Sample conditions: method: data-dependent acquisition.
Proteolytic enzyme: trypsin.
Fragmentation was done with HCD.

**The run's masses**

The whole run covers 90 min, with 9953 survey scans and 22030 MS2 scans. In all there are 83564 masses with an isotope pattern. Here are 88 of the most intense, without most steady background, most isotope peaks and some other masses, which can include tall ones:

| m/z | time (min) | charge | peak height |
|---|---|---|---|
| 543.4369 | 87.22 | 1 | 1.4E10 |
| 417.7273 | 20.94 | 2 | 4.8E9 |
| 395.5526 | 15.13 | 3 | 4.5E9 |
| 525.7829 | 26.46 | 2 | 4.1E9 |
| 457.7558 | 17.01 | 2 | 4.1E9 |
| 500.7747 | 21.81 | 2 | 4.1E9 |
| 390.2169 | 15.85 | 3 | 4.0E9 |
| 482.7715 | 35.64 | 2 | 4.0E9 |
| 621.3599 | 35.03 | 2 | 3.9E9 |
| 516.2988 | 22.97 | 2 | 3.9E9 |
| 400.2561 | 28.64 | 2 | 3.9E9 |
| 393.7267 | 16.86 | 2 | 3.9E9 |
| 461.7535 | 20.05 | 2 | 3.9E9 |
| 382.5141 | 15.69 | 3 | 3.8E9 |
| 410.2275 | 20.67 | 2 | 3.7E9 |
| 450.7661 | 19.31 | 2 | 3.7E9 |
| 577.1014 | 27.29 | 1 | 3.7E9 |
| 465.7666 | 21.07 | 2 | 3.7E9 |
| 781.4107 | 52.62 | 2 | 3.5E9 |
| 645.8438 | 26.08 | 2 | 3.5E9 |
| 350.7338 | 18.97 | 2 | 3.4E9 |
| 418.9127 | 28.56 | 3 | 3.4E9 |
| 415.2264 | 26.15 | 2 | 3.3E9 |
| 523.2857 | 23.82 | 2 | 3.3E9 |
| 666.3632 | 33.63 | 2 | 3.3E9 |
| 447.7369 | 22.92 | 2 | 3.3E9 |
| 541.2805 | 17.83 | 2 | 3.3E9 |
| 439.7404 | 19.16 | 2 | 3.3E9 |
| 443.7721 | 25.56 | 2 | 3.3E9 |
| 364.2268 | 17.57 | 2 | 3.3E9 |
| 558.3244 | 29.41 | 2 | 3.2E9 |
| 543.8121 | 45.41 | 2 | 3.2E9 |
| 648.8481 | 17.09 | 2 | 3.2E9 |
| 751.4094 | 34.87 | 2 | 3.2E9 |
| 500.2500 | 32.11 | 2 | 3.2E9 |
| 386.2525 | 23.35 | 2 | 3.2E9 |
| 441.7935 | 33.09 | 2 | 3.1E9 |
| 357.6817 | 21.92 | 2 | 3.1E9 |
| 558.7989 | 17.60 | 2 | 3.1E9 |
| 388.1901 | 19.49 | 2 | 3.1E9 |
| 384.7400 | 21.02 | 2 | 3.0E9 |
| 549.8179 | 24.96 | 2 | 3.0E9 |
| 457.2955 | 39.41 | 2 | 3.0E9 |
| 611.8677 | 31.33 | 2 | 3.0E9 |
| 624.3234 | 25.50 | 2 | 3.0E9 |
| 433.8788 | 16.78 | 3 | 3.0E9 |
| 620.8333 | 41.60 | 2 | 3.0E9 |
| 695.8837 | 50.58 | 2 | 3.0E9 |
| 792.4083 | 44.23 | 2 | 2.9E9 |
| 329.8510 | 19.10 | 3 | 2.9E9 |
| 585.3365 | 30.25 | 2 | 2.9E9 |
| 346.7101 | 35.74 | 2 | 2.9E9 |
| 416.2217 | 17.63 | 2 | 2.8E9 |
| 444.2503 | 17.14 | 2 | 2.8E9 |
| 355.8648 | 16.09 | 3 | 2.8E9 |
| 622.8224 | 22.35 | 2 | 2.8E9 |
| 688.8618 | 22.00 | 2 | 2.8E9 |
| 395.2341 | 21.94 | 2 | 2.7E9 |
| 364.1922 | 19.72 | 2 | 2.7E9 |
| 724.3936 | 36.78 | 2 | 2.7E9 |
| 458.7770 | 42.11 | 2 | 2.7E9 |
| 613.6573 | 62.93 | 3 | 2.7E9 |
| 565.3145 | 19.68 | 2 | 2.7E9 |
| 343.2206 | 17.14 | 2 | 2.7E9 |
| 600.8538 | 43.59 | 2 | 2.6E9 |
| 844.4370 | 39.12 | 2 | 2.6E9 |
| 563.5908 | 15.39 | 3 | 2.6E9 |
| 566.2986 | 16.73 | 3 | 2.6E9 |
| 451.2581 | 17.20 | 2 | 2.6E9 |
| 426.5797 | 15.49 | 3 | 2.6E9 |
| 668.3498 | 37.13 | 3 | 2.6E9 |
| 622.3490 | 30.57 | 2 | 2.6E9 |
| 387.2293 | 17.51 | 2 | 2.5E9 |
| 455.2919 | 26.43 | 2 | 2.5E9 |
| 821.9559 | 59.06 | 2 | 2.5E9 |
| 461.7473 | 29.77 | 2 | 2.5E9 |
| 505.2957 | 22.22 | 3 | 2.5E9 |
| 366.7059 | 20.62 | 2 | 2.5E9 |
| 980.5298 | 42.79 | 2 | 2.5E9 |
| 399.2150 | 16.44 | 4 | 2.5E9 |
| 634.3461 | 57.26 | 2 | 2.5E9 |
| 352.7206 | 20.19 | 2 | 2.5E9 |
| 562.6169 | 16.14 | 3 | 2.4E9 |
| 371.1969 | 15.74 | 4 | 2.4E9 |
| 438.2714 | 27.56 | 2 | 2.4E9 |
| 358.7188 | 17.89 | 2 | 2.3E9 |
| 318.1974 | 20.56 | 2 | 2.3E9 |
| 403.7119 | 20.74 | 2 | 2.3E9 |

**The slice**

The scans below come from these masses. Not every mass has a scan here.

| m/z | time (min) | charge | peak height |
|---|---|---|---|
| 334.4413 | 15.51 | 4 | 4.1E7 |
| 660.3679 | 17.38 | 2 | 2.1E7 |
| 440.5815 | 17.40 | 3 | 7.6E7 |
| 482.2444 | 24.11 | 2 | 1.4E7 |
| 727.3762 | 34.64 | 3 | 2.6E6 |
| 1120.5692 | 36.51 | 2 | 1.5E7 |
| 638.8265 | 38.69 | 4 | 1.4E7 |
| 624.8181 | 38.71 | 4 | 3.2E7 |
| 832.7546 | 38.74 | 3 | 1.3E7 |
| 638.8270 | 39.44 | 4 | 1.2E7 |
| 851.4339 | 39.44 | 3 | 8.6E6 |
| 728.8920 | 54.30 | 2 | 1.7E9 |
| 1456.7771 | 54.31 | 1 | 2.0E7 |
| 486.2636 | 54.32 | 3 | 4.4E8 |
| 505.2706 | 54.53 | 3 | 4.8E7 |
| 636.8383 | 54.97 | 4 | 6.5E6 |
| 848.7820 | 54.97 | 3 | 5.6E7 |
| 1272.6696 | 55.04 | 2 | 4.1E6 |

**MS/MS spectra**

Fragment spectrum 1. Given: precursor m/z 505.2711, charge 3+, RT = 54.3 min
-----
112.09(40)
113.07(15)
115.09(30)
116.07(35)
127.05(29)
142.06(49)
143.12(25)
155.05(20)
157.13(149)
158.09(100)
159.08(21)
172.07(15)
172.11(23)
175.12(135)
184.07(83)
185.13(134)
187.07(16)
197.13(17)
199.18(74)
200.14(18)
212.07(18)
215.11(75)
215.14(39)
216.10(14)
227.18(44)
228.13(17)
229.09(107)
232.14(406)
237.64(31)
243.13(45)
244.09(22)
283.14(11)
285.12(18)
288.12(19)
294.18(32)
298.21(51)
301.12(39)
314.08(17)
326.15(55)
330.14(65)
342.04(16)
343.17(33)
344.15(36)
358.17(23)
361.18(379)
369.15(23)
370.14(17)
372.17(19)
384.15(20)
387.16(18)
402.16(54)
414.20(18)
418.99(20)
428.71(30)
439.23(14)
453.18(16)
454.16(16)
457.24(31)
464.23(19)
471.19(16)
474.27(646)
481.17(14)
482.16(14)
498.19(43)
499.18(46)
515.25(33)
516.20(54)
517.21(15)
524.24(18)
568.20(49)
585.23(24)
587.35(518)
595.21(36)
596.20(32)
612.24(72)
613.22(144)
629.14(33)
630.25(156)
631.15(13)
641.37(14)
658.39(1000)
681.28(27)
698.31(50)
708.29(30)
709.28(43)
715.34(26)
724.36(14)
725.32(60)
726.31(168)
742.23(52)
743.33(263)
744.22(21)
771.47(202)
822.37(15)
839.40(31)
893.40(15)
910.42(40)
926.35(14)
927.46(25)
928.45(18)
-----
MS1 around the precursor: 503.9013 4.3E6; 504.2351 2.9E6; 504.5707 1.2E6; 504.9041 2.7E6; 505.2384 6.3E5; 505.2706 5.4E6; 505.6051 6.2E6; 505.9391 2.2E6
Ranked matches:
  (+57.02)-GNTGENLLALLEGR | tentative
Fragment ions:
  658.39 y6
  474.27 y4
  587.35 y5
  232.14 y2
  361.18 y3
  743.33 b7
  771.47 y7
  726.31 b7-NH3
  630.25 b6
  157.13 int(LA-CO)
  613.22 b6-NH3
  175.12 y1
  185.13 int(LA)
  229.09 b2
  158.09 y1-NH3
  215.11 y2-NH3
  199.18 int(LL-CO)
  612.24 b6-H2O
  330.14 b3
  725.32 b7-H2O
  516.20 b5
  402.16 int(NTGE)
  298.21 int(LLA)
  499.18 b5-NH3
  243.13 int(LE)
  227.18 int(LL)
  498.19 b5-H2O
  112.09 imm(R-NH3)
  910.42 b9-NH3
  215.14 int(LE-CO)
  301.12 int(GEN)
  344.15 y3-NH3
  343.17 y3-H2O
  294.18 y5++
  457.24 y4-NH3
  237.64 y4++
  839.40 b8-NH3
  927.46 b9
  369.15 b4-H2O
  244.09 int(EN)
  159.08 int(TG)
  288.12 int(TGE)
  387.16 b4
  212.07 b2-NH3
  200.14 int(NL-CO)
  414.20 int(GENL)
  228.13 int(NL)
  370.14 b4-NH3
  187.07 int(GE)
  641.37 y6-NH3
  216.10 int(NT)

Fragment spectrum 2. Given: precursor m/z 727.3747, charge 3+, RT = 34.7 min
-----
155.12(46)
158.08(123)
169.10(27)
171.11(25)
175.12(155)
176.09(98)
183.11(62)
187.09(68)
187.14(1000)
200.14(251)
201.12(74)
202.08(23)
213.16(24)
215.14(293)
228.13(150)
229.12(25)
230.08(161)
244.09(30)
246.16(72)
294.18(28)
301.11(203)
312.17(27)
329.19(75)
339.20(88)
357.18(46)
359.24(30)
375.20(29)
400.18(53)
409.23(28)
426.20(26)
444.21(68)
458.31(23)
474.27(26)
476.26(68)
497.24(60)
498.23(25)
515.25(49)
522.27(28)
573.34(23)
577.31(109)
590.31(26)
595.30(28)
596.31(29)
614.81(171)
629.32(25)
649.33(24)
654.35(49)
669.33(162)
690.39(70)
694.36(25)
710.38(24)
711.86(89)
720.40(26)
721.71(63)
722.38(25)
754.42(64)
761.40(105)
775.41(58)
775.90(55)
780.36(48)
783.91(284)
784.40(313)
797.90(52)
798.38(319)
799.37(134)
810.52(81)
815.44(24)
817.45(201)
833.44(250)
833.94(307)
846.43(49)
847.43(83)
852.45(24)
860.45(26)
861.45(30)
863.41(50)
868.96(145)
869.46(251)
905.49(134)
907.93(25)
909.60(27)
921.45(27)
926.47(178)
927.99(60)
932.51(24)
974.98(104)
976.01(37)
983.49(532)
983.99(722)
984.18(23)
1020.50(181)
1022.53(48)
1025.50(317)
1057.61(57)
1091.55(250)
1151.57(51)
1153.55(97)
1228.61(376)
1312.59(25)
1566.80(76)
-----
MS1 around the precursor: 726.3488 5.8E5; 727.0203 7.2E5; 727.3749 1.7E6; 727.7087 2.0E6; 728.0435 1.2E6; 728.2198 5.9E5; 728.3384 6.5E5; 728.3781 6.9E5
Ranked matches:
  TLNDAVE(-18.01)VKHADNTLTFGPR | good
Fragment ions:
  187.14 a2
  983.99 y18++ iso1
  983.49 y18++
  1228.61 y11
  784.40 y14++ iso1
  833.94 y15++ iso1
  215.14 b2
  783.91 y14++
  200.14 int(LN-CO)
  869.46 y16++ iso1
  833.44 y15++
  1091.55 y10
  301.11 int(NDA)
  1020.50 y9
  926.47 b17++
  614.81 y11++
  230.08 int(ND)
  175.12 y1
  228.13 int(LN)
  868.96 y16++
  905.49 y8
  577.31 y5
  974.98 y18-NH3++
  339.20 int(E(-18.01)VK)
  1566.80 y14
  329.19 y3
  690.39 y6
  444.21 b4
  476.26 y4
  497.24 b5-H2O
  400.18 int(NDAV)
  515.25 b5
  596.31 b6-H2O
  312.17 y3-NH3
  860.45 y16-NH3++
  426.20 b4-H2O
  171.11 int(AV)
  202.08 int(ND-CO)

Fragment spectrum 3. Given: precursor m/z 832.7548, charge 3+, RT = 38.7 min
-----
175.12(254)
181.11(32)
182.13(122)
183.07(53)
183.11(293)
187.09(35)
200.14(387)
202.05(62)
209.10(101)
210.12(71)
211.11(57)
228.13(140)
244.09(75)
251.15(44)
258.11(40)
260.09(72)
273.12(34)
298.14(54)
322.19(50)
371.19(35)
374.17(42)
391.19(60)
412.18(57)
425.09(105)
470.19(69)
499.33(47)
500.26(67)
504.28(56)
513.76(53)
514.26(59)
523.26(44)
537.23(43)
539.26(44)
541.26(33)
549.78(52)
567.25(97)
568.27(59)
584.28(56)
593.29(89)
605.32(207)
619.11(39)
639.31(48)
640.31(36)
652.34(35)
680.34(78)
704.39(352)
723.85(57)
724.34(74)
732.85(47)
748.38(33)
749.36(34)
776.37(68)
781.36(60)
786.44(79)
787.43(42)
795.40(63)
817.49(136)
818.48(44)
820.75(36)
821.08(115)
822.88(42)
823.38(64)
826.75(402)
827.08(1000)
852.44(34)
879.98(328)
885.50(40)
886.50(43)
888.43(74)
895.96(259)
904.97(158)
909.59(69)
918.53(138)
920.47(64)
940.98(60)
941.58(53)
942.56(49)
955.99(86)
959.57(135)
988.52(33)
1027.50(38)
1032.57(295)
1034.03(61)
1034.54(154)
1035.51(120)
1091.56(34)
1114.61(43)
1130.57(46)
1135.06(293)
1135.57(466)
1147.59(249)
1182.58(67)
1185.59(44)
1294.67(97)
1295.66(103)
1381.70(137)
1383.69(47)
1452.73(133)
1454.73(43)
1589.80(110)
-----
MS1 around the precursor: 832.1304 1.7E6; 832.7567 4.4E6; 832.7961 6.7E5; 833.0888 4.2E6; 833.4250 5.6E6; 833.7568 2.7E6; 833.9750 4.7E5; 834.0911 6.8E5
Ranked matches:
  QVSDGVAHIHASFN(+0.98)NTIVTITDR | firm
Fragment ions:
  827.08 p-NH3+++
  1135.57 y21++ iso1
  826.75 p-H2O+++
  200.14 a2
  704.39 y6
  1032.57 y9
  1135.06 y21++
  175.12 y1
  1147.59 y10
  605.32 y5
  228.13 b2
  918.53 y8
  1381.70 y12
  1452.73 y13
  1589.80 y14
  209.10 int(AH)
  1294.67 y11
  955.99 y17++
  724.34 b14-NH3++
  260.09 int(SDG)
  210.12 b2-H2O
  470.19 b5-NH3
  776.37 b8-H2O
  920.47 y16++
  795.40 y14++
  1034.03 y19++
  781.36 b15-NH3++
  391.19 y3
  568.27 b6-H2O
  514.26 b10-NH3++
  412.18 b4-H2O
  723.85 b14-H2O++
  211.11 b2-NH3
  504.28 y4
  298.14 b3-NH3
  513.76 b10-H2O++
  549.78 b11-NH3++
  322.19 int(AHI)
  639.31 b7-H2O
  732.85 b14++
  1130.57 y10-NH3
  251.15 int(HI)
  374.17 y3-NH3
  1027.50 b10-NH3
  1091.56 y20++
  273.12 y2-NH3
  181.11 int(AH-CO)

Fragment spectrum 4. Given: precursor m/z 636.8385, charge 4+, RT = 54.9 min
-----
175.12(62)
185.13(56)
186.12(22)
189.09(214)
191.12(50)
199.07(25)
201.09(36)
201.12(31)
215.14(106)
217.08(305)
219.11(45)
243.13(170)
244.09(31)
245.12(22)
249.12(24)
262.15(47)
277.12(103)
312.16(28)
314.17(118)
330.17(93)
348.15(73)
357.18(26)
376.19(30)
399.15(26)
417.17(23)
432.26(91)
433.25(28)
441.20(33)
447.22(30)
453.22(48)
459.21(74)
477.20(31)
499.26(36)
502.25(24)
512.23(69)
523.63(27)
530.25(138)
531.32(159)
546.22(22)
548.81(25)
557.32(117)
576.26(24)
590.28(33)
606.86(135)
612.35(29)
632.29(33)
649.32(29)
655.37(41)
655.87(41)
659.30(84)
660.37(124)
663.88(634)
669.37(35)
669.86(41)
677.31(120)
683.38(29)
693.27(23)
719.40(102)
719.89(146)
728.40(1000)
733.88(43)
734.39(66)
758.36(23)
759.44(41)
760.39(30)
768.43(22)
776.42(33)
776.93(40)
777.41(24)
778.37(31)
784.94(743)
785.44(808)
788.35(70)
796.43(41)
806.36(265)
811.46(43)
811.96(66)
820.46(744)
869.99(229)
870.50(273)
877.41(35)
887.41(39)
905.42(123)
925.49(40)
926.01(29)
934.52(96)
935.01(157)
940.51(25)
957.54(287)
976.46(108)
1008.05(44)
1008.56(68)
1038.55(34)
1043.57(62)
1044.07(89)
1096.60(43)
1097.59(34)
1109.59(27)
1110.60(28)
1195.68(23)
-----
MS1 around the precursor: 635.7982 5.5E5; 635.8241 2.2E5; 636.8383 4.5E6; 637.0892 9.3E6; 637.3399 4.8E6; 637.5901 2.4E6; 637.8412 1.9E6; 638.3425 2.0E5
Ranked matches:
  SELEAFEVALENVRPTVEVK(+42.01)SR | good
Fragment ions:
  728.40 y12++
  785.44 y13++ iso1
  820.46 y14++
  784.94 y13++
  663.88 y11++
  217.08 b2
  957.54 y8
  870.50 y15++ iso1
  806.36 b7
  869.99 y15++
  189.09 a2
  243.13 int(EL)
  531.32 y4
  935.01 y16++ iso1
  719.89 y12-H2O++ iso1
  530.25 b5
  606.86 y10++
  905.42 b8
  677.31 b6
  314.17 int(LEA)
  557.32 y9++
  976.46 b9
  215.14 int(EL-CO)
  277.12 int(FE)
  719.40 y12-H2O++
  934.52 y16++
  330.17 b3
  432.26 y3
  1044.07 y18++ iso1
  659.30 b6-H2O
  459.21 b4
  348.15 int(EAF)
  788.35 b7-H2O
  512.23 b5-H2O
  1008.56 y17++ iso1
  811.96 y14-H2O++ iso1
  175.12 y1
  1043.57 y18++
  185.13 int(AL)
  191.12 int(AF-CO)
  262.15 y2
  219.11 int(AF)
  1008.05 y17++
  1096.60 y9-NH3
  811.46 y14-H2O++
  655.87 y11-NH3++ iso1
  655.37 y11-NH3++
  776.93 y13-NH3++ iso1
  887.41 b8-H2O
  201.09 int(EA)
  441.20 b4-H2O
  776.42 y13-NH3++
  778.37 a7
  477.20 int(EAFE)
  201.12 int(TV)
  244.09 int(EN)
  447.22 int(AFEV)
  376.19 int(FEV)
  926.01 y16-NH3++
  649.32 a6
  312.16 b3-H2O
  523.63 y13+++
  357.18 int(LEN)
  940.51 y8-NH3
  199.07 b2-H2O
  548.81 y9-NH3++
  502.25 a5
  249.12 int(FE-CO)
  1195.68 y10-NH3
  245.12 y2-NH3

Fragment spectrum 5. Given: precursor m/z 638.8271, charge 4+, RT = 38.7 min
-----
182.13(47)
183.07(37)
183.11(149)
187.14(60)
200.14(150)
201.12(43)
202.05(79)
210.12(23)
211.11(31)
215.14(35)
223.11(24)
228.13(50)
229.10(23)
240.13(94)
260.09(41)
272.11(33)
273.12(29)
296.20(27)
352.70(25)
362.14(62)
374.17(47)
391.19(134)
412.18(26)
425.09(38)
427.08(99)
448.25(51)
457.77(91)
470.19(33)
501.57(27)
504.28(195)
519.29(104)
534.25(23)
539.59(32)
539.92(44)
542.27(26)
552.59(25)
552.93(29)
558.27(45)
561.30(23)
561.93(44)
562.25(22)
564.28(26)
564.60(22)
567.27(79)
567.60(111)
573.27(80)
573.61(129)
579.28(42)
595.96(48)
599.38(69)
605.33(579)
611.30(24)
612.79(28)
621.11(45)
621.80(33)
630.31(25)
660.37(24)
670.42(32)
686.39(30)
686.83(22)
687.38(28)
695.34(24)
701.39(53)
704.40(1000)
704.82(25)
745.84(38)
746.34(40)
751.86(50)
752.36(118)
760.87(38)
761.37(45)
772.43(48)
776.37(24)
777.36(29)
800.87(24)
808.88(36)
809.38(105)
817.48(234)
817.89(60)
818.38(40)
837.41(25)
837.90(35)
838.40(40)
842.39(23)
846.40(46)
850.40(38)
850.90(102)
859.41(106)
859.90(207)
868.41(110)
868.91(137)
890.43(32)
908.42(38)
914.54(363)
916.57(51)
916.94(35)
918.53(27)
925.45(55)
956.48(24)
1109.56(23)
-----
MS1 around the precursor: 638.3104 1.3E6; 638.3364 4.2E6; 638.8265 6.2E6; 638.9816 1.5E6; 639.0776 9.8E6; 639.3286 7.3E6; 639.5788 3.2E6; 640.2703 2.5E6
Ranked matches:
  QVSDGVAHIH(+57.02)ASFNNTIVTITDR | speculative
Fragment ions:
  704.40 y6
  605.33 y5
  817.48 y7
  859.90 b16-NH3++
  504.28 y4
  200.14 a2
  183.11 int(VT-H2O)
  868.91 b16++ iso1
  391.19 y3
  752.36 b14-NH3++
  868.41 b16++
  859.41 b16-H2O++
  809.38 b15-NH3++
  187.14 int(TI-CO)
  817.89 b15++
  751.86 b14-H2O++
  228.13 b2
  374.17 y3-NH3
  761.37 b14++ iso1
  201.12 int(VT)
  579.28 b16+++
  260.09 int(SDG)
  760.87 b14++
  808.88 b15-H2O++
  215.14 int(TI)
  621.80 b12-NH3++
  470.19 b5-NH3
  211.11 b2-NH3
  777.36 b8-NH3
  273.12 y2-NH3
  918.53 y8
  542.27 b10-H2O++
  412.18 b4-H2O
  630.31 b12++
  352.70 y6++
  695.34 b13-NH3++
  776.37 b8-H2O
  210.12 b2-H2O

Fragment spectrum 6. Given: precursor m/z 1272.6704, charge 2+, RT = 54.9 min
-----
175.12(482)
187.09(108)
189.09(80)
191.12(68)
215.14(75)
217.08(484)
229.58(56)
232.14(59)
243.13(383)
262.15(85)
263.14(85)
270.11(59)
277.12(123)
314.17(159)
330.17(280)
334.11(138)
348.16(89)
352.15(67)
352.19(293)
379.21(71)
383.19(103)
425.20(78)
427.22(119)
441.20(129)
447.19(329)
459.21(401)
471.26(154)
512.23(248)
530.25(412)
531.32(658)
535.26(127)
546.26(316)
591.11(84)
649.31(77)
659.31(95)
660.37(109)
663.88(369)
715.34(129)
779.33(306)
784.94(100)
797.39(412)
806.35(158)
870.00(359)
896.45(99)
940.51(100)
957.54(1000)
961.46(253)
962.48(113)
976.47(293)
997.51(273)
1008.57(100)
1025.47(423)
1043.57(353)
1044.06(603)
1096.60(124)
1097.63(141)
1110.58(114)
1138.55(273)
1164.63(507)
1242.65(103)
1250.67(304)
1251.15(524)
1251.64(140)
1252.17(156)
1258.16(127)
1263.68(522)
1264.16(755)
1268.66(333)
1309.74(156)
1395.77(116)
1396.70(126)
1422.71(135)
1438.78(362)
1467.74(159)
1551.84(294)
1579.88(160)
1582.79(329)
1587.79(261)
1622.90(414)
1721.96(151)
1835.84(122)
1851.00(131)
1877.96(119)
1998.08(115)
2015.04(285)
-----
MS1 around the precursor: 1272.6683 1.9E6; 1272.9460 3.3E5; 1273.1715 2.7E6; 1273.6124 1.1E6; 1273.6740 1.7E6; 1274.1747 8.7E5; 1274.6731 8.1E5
The same neutral mass as scan 4, in a different charge state and at about the same time. Recurring here: scan 4's y1, y2, y4, y8, y11++, y13++, y15++ and y18++.
Ranked matches:
  SELEAFEVALENVRPTVEVK(+42.01)SR | good
Fragment ions:
  957.54 y8
  1264.16 p-NH3++
  531.32 y4
  1263.68 p-H2O++
  1164.63 y20++
  217.08 b2
  175.12 y1
  1622.90 y14-NH3
  530.25 b5
  459.21 b4
  243.13 int(EL)
  663.88 y11++
  1438.78 y12-NH3
  870.00 y15++
  1043.57 y18++
  1551.84 y13-NH3
  976.47 b9
  330.17 b3
  1587.79 b14
  512.23 b5-H2O
  314.17 int(LEA)
  806.35 b7
  1309.74 y11-NH3
  1721.96 y15-NH3
  1851.00 y16-NH3
  441.20 b4-H2O
  1096.60 y9-NH3
  277.12 int(FE)
  427.22 int(PTVE)
  1998.08 y17-NH3
  660.37 y5
  784.94 y13++
  940.51 y8-NH3
  659.31 b6-H2O
  348.16 int(EAF)
  262.15 y2
  189.09 a2
  215.14 int(EL-CO)

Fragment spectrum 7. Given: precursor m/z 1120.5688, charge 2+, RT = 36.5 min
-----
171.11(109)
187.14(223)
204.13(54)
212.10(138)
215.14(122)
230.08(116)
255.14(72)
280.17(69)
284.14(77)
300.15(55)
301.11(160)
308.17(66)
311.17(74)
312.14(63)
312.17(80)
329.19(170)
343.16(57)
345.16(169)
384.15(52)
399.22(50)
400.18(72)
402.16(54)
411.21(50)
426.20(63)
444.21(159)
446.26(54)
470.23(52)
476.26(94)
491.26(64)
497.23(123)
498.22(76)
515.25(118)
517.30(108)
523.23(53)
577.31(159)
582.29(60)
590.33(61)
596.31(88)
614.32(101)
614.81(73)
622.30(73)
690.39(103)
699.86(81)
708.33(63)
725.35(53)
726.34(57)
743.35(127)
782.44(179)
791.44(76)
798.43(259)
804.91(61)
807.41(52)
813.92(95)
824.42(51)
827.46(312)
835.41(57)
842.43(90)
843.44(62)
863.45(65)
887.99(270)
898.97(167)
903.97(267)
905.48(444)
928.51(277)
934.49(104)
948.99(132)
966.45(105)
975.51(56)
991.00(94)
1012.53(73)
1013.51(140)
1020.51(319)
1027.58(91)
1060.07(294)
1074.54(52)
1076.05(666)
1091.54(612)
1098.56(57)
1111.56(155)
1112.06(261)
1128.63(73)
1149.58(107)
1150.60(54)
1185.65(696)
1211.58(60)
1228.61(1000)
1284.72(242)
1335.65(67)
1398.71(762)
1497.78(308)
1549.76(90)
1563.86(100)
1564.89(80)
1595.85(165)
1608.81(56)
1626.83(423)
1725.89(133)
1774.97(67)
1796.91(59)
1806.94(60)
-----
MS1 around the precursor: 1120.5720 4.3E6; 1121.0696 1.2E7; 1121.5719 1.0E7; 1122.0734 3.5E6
Compared with scan 2, the neutral mass is about 60.02 Da heavier. Recurring here: scan 2's y4, y5, y6, y8, y9, y10, y11 and y11++. Moved by the same mass, divided by the ion's charge: that scan's y14 to 1626.83, y14++ to 813.92, y15++ to 863.45, y16++ to 898.97, y18++ to 1013.51.
Ranked matches:
  TLNDAVEVK(+42.01)HADNTLTFGPR | good
Fragment ions:
  1228.61 y11
  1398.71 y12
  1091.54 y10
  905.48 y8
  1626.83 y14
  1020.51 y9
  1497.78 y13
  1112.06 p-NH3++
  187.14 a2
  329.19 y3
  898.97 y16++
  301.11 int(NDA)
  444.21 b4
  577.31 y5
  1111.56 p-H2O++
  1013.51 y18++
  1725.89 y15
  743.35 b7
  497.23 b5-H2O
  215.14 b2
  515.25 b5
  230.08 int(ND)
  171.11 int(AV)
  1149.58 b10
  690.39 y6
  614.32 b6
  813.92 y14++
  476.26 y4
  842.43 b8
  596.31 b6-H2O
  699.86 y12++
  312.17 y3-NH3
  791.44 y7
  498.22 b5-NH3
  311.17 b3-H2O
  1012.53 b9
  614.81 y11++
  255.14 y2-NH3
  400.18 int(NDAV)
  1335.65 b12
  308.17 int(K(+42.01)H)
  863.45 y15++
  426.20 b4-H2O
  804.91 y14-H2O++
  1211.58 y11-NH3
  1796.91 y16
  343.16 int(LND)
  726.34 b7-NH3
  1608.81 y14-H2O
  300.15 int(AVE)
  402.16 int(ADNT)
  725.35 b13++
  824.42 b8-H2O
  399.22 int(EVK(+42.01))

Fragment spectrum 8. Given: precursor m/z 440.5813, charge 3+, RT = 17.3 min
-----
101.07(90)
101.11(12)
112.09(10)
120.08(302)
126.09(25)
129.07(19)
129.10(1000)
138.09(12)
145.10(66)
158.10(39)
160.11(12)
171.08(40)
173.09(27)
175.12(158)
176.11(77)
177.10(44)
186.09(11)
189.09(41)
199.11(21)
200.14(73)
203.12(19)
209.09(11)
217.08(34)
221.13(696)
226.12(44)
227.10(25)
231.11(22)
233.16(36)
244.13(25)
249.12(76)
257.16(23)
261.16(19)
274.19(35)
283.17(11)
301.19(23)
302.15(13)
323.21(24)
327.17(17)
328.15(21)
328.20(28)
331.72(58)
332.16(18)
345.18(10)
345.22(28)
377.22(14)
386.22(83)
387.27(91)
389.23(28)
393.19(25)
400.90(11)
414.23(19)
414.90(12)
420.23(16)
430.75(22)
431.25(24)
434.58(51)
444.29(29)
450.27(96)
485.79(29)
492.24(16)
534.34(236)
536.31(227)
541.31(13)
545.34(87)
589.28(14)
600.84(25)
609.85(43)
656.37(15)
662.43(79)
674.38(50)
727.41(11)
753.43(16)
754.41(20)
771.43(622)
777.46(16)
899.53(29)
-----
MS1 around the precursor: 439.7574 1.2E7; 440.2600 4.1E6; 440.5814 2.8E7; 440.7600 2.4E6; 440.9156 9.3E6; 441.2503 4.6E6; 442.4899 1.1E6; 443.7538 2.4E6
Ranked matches:
  TFTAKPETVK(+42.01)R | good
Fragment ions:
  221.13 a2
  771.43 y6
  120.08 imm(F)
  536.31 y9++
  175.12 y1
  450.27 y7++
  545.34 y4
  386.22 y6++
  249.12 b2
  200.14 int(AK)
  145.10 int(TA-CO)
  434.58 p-H2O+++
  674.38 y5
  609.85 y10++
  899.53 y7
  485.79 y8++
  444.29 y3
  328.20 y2-NH3
  345.22 y2
  173.09 int(TA)
  227.10 int(PE)
  126.09 imm(K(ac)-NH3)
  600.84 y10-H2O++
  301.19 int(TAK)
  231.11 b2-H2O
  199.11 int(PE-CO)
  328.15 int(PET)
  754.41 y6-NH3
  332.16 b3-H2O
  753.43 y6-H2O
  656.37 y5-H2O
  377.22 y6-H2O++
  101.11 imm(K)
  209.09 int(PE-H2O)
  283.17 int(TAK-H2O)
  112.09 imm(R-NH3)

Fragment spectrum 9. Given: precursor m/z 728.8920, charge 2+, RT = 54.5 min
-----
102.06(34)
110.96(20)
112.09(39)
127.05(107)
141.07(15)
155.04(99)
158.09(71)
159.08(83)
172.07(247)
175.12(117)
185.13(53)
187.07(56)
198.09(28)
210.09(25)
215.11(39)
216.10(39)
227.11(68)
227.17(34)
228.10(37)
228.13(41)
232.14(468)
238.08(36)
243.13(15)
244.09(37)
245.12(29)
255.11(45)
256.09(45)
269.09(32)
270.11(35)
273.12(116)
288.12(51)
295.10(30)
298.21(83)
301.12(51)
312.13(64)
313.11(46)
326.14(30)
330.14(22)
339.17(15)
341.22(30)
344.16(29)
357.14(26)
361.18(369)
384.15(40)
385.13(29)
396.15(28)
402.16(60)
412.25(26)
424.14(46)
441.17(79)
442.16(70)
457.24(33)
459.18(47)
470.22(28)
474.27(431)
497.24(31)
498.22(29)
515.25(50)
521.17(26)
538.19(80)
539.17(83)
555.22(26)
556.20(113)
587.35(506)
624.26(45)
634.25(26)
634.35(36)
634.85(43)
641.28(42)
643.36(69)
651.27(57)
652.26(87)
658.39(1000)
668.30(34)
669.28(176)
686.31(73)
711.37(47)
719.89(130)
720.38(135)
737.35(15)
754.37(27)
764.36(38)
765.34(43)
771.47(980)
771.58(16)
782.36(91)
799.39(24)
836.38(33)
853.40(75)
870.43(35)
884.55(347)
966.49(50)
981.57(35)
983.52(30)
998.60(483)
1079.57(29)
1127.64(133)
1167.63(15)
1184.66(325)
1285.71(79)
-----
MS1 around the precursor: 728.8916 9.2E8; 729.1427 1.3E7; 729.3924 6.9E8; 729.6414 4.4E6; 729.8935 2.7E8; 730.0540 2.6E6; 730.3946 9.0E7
Ranked matches:
  GNTGENLLALLEGR | firm
Fragment ions:
  658.39 y6
  771.47 y7
  587.35 y5
  998.60 y9
  232.14 y2
  474.27 y4
  361.18 y3
  884.55 y8
  1184.66 y11
  172.07 b2
  669.28 b7-NH3
  720.38 p-H2O++ iso1
  1127.64 y10
  719.89 p-H2O++
  175.12 y1
  273.12 b3
  556.20 b6-NH3
  155.04 b2-NH3
  782.36 b8-NH3
  159.08 int(TG)
  298.21 int(LLA)
  441.17 b5-H2O
  1285.71 y12
  853.40 b9-NH3
  686.31 b7
  158.09 y1-NH3
  442.16 b5-NH3
  643.36 y12++
  312.13 b4-H2O
  402.16 int(NTGE)
  187.07 int(GE)
  185.13 int(LA)
  301.12 int(GEN)
  288.12 int(TGE)
  966.49 b10-NH3
  459.18 b5
  313.11 b4-NH3
  256.09 b3-NH3
  255.11 b3-H2O
  634.85 y12-NH3++
  228.13 int(NL)
  215.11 y2-NH3
  112.09 imm(R-NH3)
  216.10 int(NT)
  244.09 int(EN)
  634.35 y12-H2O++
  870.43 b9
  981.57 y9-NH3
  270.11 int(TGE-H2O)
  668.30 b7-H2O
  102.06 imm(E)
  227.17 int(LL)
  457.24 y4-NH3
  983.52 b10
  341.22 int(NLL)
  344.16 y3-NH3
  245.12 a3
  1079.57 b11-NH3
  198.09 int(NT-H2O)
  412.25 int(NLLA)
  799.39 b8
  330.14 b4
  141.07 int(TG-H2O)
  243.13 int(LE)
  1167.63 y11-NH3

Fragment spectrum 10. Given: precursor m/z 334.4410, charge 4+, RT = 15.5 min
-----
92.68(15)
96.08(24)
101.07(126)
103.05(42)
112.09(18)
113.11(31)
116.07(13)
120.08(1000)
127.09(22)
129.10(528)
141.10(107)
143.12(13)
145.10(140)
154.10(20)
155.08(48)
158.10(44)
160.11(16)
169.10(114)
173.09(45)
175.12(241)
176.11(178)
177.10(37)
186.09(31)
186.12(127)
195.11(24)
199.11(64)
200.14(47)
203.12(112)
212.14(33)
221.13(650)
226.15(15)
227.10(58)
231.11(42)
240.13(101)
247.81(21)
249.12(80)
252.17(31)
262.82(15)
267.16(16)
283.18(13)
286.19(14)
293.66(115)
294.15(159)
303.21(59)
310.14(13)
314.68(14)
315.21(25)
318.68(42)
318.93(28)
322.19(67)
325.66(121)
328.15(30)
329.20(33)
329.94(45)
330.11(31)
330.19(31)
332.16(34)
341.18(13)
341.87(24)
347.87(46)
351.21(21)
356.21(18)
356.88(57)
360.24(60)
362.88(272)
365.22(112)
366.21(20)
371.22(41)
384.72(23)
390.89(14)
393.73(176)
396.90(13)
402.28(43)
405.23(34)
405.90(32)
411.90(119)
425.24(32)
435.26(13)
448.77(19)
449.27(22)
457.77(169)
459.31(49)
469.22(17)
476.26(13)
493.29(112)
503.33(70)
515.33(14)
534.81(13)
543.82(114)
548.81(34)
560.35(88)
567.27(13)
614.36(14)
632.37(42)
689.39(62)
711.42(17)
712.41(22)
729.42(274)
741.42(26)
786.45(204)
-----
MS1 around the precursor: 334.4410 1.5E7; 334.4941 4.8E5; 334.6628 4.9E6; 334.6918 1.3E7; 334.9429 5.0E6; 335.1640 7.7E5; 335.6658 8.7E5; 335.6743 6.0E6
Against scan 8, the neutral mass is about 15.01 Da heavier. Shared peaks include scan 8's b2 and y1. Shifted by that mass, divided by the ion's charge: scan 8's y7++ to 457.77, y8++ to 493.29, y9++ to 543.82.
Ranked matches:
  TFTAK(+57.02)PETVKR | fair
  TFTAKPE(+57.02)TVKR | speculative
Fragment ions, taking the likeliest candidate:
  120.08 imm(F)
  221.13 a2
  729.42 y6
  362.88 y9+++
  175.12 y1
  457.77 y7++
  145.10 int(TA-CO)
  411.90 y10+++
  543.82 y9++
  365.22 y6++
  493.29 y8++
  249.12 b2
  503.33 y4
  199.11 int(PE-CO)
  303.21 y2
  227.10 int(PE)
  155.08 int(TA-H2O)
  173.09 int(TA)
  329.94 p-H2O++++
  402.28 y3
  632.37 y5
  231.11 b2-H2O
  332.16 b3-H2O
  329.20 y8+++
  252.17 y4++
  330.19 p-H2O++++ iso1
  328.15 int(PET)
  449.27 y7-NH3++
  448.77 y7-H2O++
  356.21 y6-H2O++
  112.09 imm(R-NH3)
  711.42 y6-H2O
  614.36 y5-H2O
  286.19 y2-NH3
  534.81 y9-H2O++
  310.14 int(PET-H2O)
  283.18 int(K(+57.02)P)

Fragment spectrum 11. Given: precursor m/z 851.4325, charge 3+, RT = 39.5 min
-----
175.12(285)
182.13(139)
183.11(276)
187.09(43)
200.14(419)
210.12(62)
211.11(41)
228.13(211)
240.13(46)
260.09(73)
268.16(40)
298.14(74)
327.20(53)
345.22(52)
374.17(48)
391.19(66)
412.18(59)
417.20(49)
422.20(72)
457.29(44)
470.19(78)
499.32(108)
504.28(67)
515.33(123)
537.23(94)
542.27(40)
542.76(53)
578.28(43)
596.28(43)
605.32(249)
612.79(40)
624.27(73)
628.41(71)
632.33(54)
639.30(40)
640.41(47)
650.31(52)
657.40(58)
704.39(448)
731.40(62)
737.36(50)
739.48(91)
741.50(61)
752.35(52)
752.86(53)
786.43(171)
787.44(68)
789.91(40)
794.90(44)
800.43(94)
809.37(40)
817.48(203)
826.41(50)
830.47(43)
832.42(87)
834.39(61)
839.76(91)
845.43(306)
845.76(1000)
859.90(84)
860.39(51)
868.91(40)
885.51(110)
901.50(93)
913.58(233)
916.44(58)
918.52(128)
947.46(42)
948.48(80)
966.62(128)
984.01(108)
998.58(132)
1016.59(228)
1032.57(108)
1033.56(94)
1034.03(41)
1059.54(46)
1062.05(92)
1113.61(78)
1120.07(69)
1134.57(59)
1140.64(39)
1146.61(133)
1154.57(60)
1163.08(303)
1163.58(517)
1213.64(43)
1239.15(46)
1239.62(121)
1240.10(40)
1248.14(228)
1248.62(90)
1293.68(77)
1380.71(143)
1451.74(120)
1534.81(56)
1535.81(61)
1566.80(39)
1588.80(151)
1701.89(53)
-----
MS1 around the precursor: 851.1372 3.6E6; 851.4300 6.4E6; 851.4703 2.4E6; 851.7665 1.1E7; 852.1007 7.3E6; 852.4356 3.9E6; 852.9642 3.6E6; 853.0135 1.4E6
Compared with scan 3, the neutral mass is about 56.03 Da heavier. Shared peaks include scan 3's b2, y1, y3, y4, y5, y6, y8 and y9. Shifted by that mass, divided by the ion's charge: that scan's y16++ to 948.48, y17++ to 984.01, y19++ to 1062.05, y21++ to 1163.08.
Ranked matches:
  QVSDGVAH(+57.02)IHASFNNTIVTITDR | good
Fragment ions:
  845.76 p-NH3+++
  1163.58 y21++ iso1
  704.39 y6
  200.14 a2
  845.43 p-H2O+++
  1163.08 y21++
  175.12 y1
  605.32 y5
  228.13 b2
  817.48 y7
  1588.80 y14
  1380.71 y12
  1146.61 y10
  918.52 y8
  1451.74 y13
  1032.57 y9
  984.01 y17++
  901.50 y8-NH3
  1062.05 y19++
  859.90 b16-NH3++
  948.48 y16++
  470.19 b5-NH3
  1293.68 y11
  298.14 b3-NH3
  260.09 int(SDG)
  504.28 y4
  391.19 y3
  210.12 b2-H2O
  1154.57 b11-H2O
  412.18 b4-H2O
  916.44 b17-NH3++
  1701.89 y15
  542.76 b10-NH3++
  752.86 b14-NH3++ iso1
  752.35 b14-NH3++
  417.20 b8-H2O++
  374.17 y3-NH3
  794.90 y14++
  578.28 b11-NH3++
  947.46 b9-NH3
  211.11 b2-NH3
  809.37 b15-NH3++
  639.30 b7-H2O
  542.27 b10-H2O++

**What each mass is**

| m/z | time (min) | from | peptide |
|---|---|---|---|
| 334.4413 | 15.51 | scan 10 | TFTAK(+57.02)PETVKR (uncertain) |
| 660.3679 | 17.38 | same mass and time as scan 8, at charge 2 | TFTAKPETVK(+42.01)R |
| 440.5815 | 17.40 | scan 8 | TFTAKPETVK(+42.01)R |
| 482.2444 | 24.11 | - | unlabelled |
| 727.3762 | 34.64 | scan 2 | TLNDAVE(-18.01)VKHADNTLTFGPR |
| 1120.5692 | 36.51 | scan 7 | TLNDAVEVK(+42.01)HADNTLTFGPR |
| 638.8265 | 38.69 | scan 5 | QVSDGVAHIH(+57.02)ASFNNTIVTITDR (only a guess) |
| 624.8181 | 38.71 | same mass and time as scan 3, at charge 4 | QVSDGVAHIHASFN(+0.98)NTIVTITDR |
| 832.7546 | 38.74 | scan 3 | QVSDGVAHIHASFN(+0.98)NTIVTITDR |
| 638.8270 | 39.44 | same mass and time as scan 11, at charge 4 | QVSDGVAH(+57.02)IHASFNNTIVTITDR |
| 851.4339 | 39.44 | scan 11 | QVSDGVAH(+57.02)IHASFNNTIVTITDR |
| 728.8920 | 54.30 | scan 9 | GNTGENLLALLEGR |
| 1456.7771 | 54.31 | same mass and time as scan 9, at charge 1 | GNTGENLLALLEGR |
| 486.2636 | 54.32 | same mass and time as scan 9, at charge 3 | GNTGENLLALLEGR |
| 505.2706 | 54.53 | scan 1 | (+57.02)-GNTGENLLALLEGR (uncertain) |
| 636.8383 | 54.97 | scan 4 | SELEAFEVALENVRPTVEVK(+42.01)SR |
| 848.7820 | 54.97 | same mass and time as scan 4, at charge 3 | SELEAFEVALENVRPTVEVK(+42.01)SR |
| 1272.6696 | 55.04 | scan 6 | SELEAFEVALENVRPTVEVK(+42.01)SR |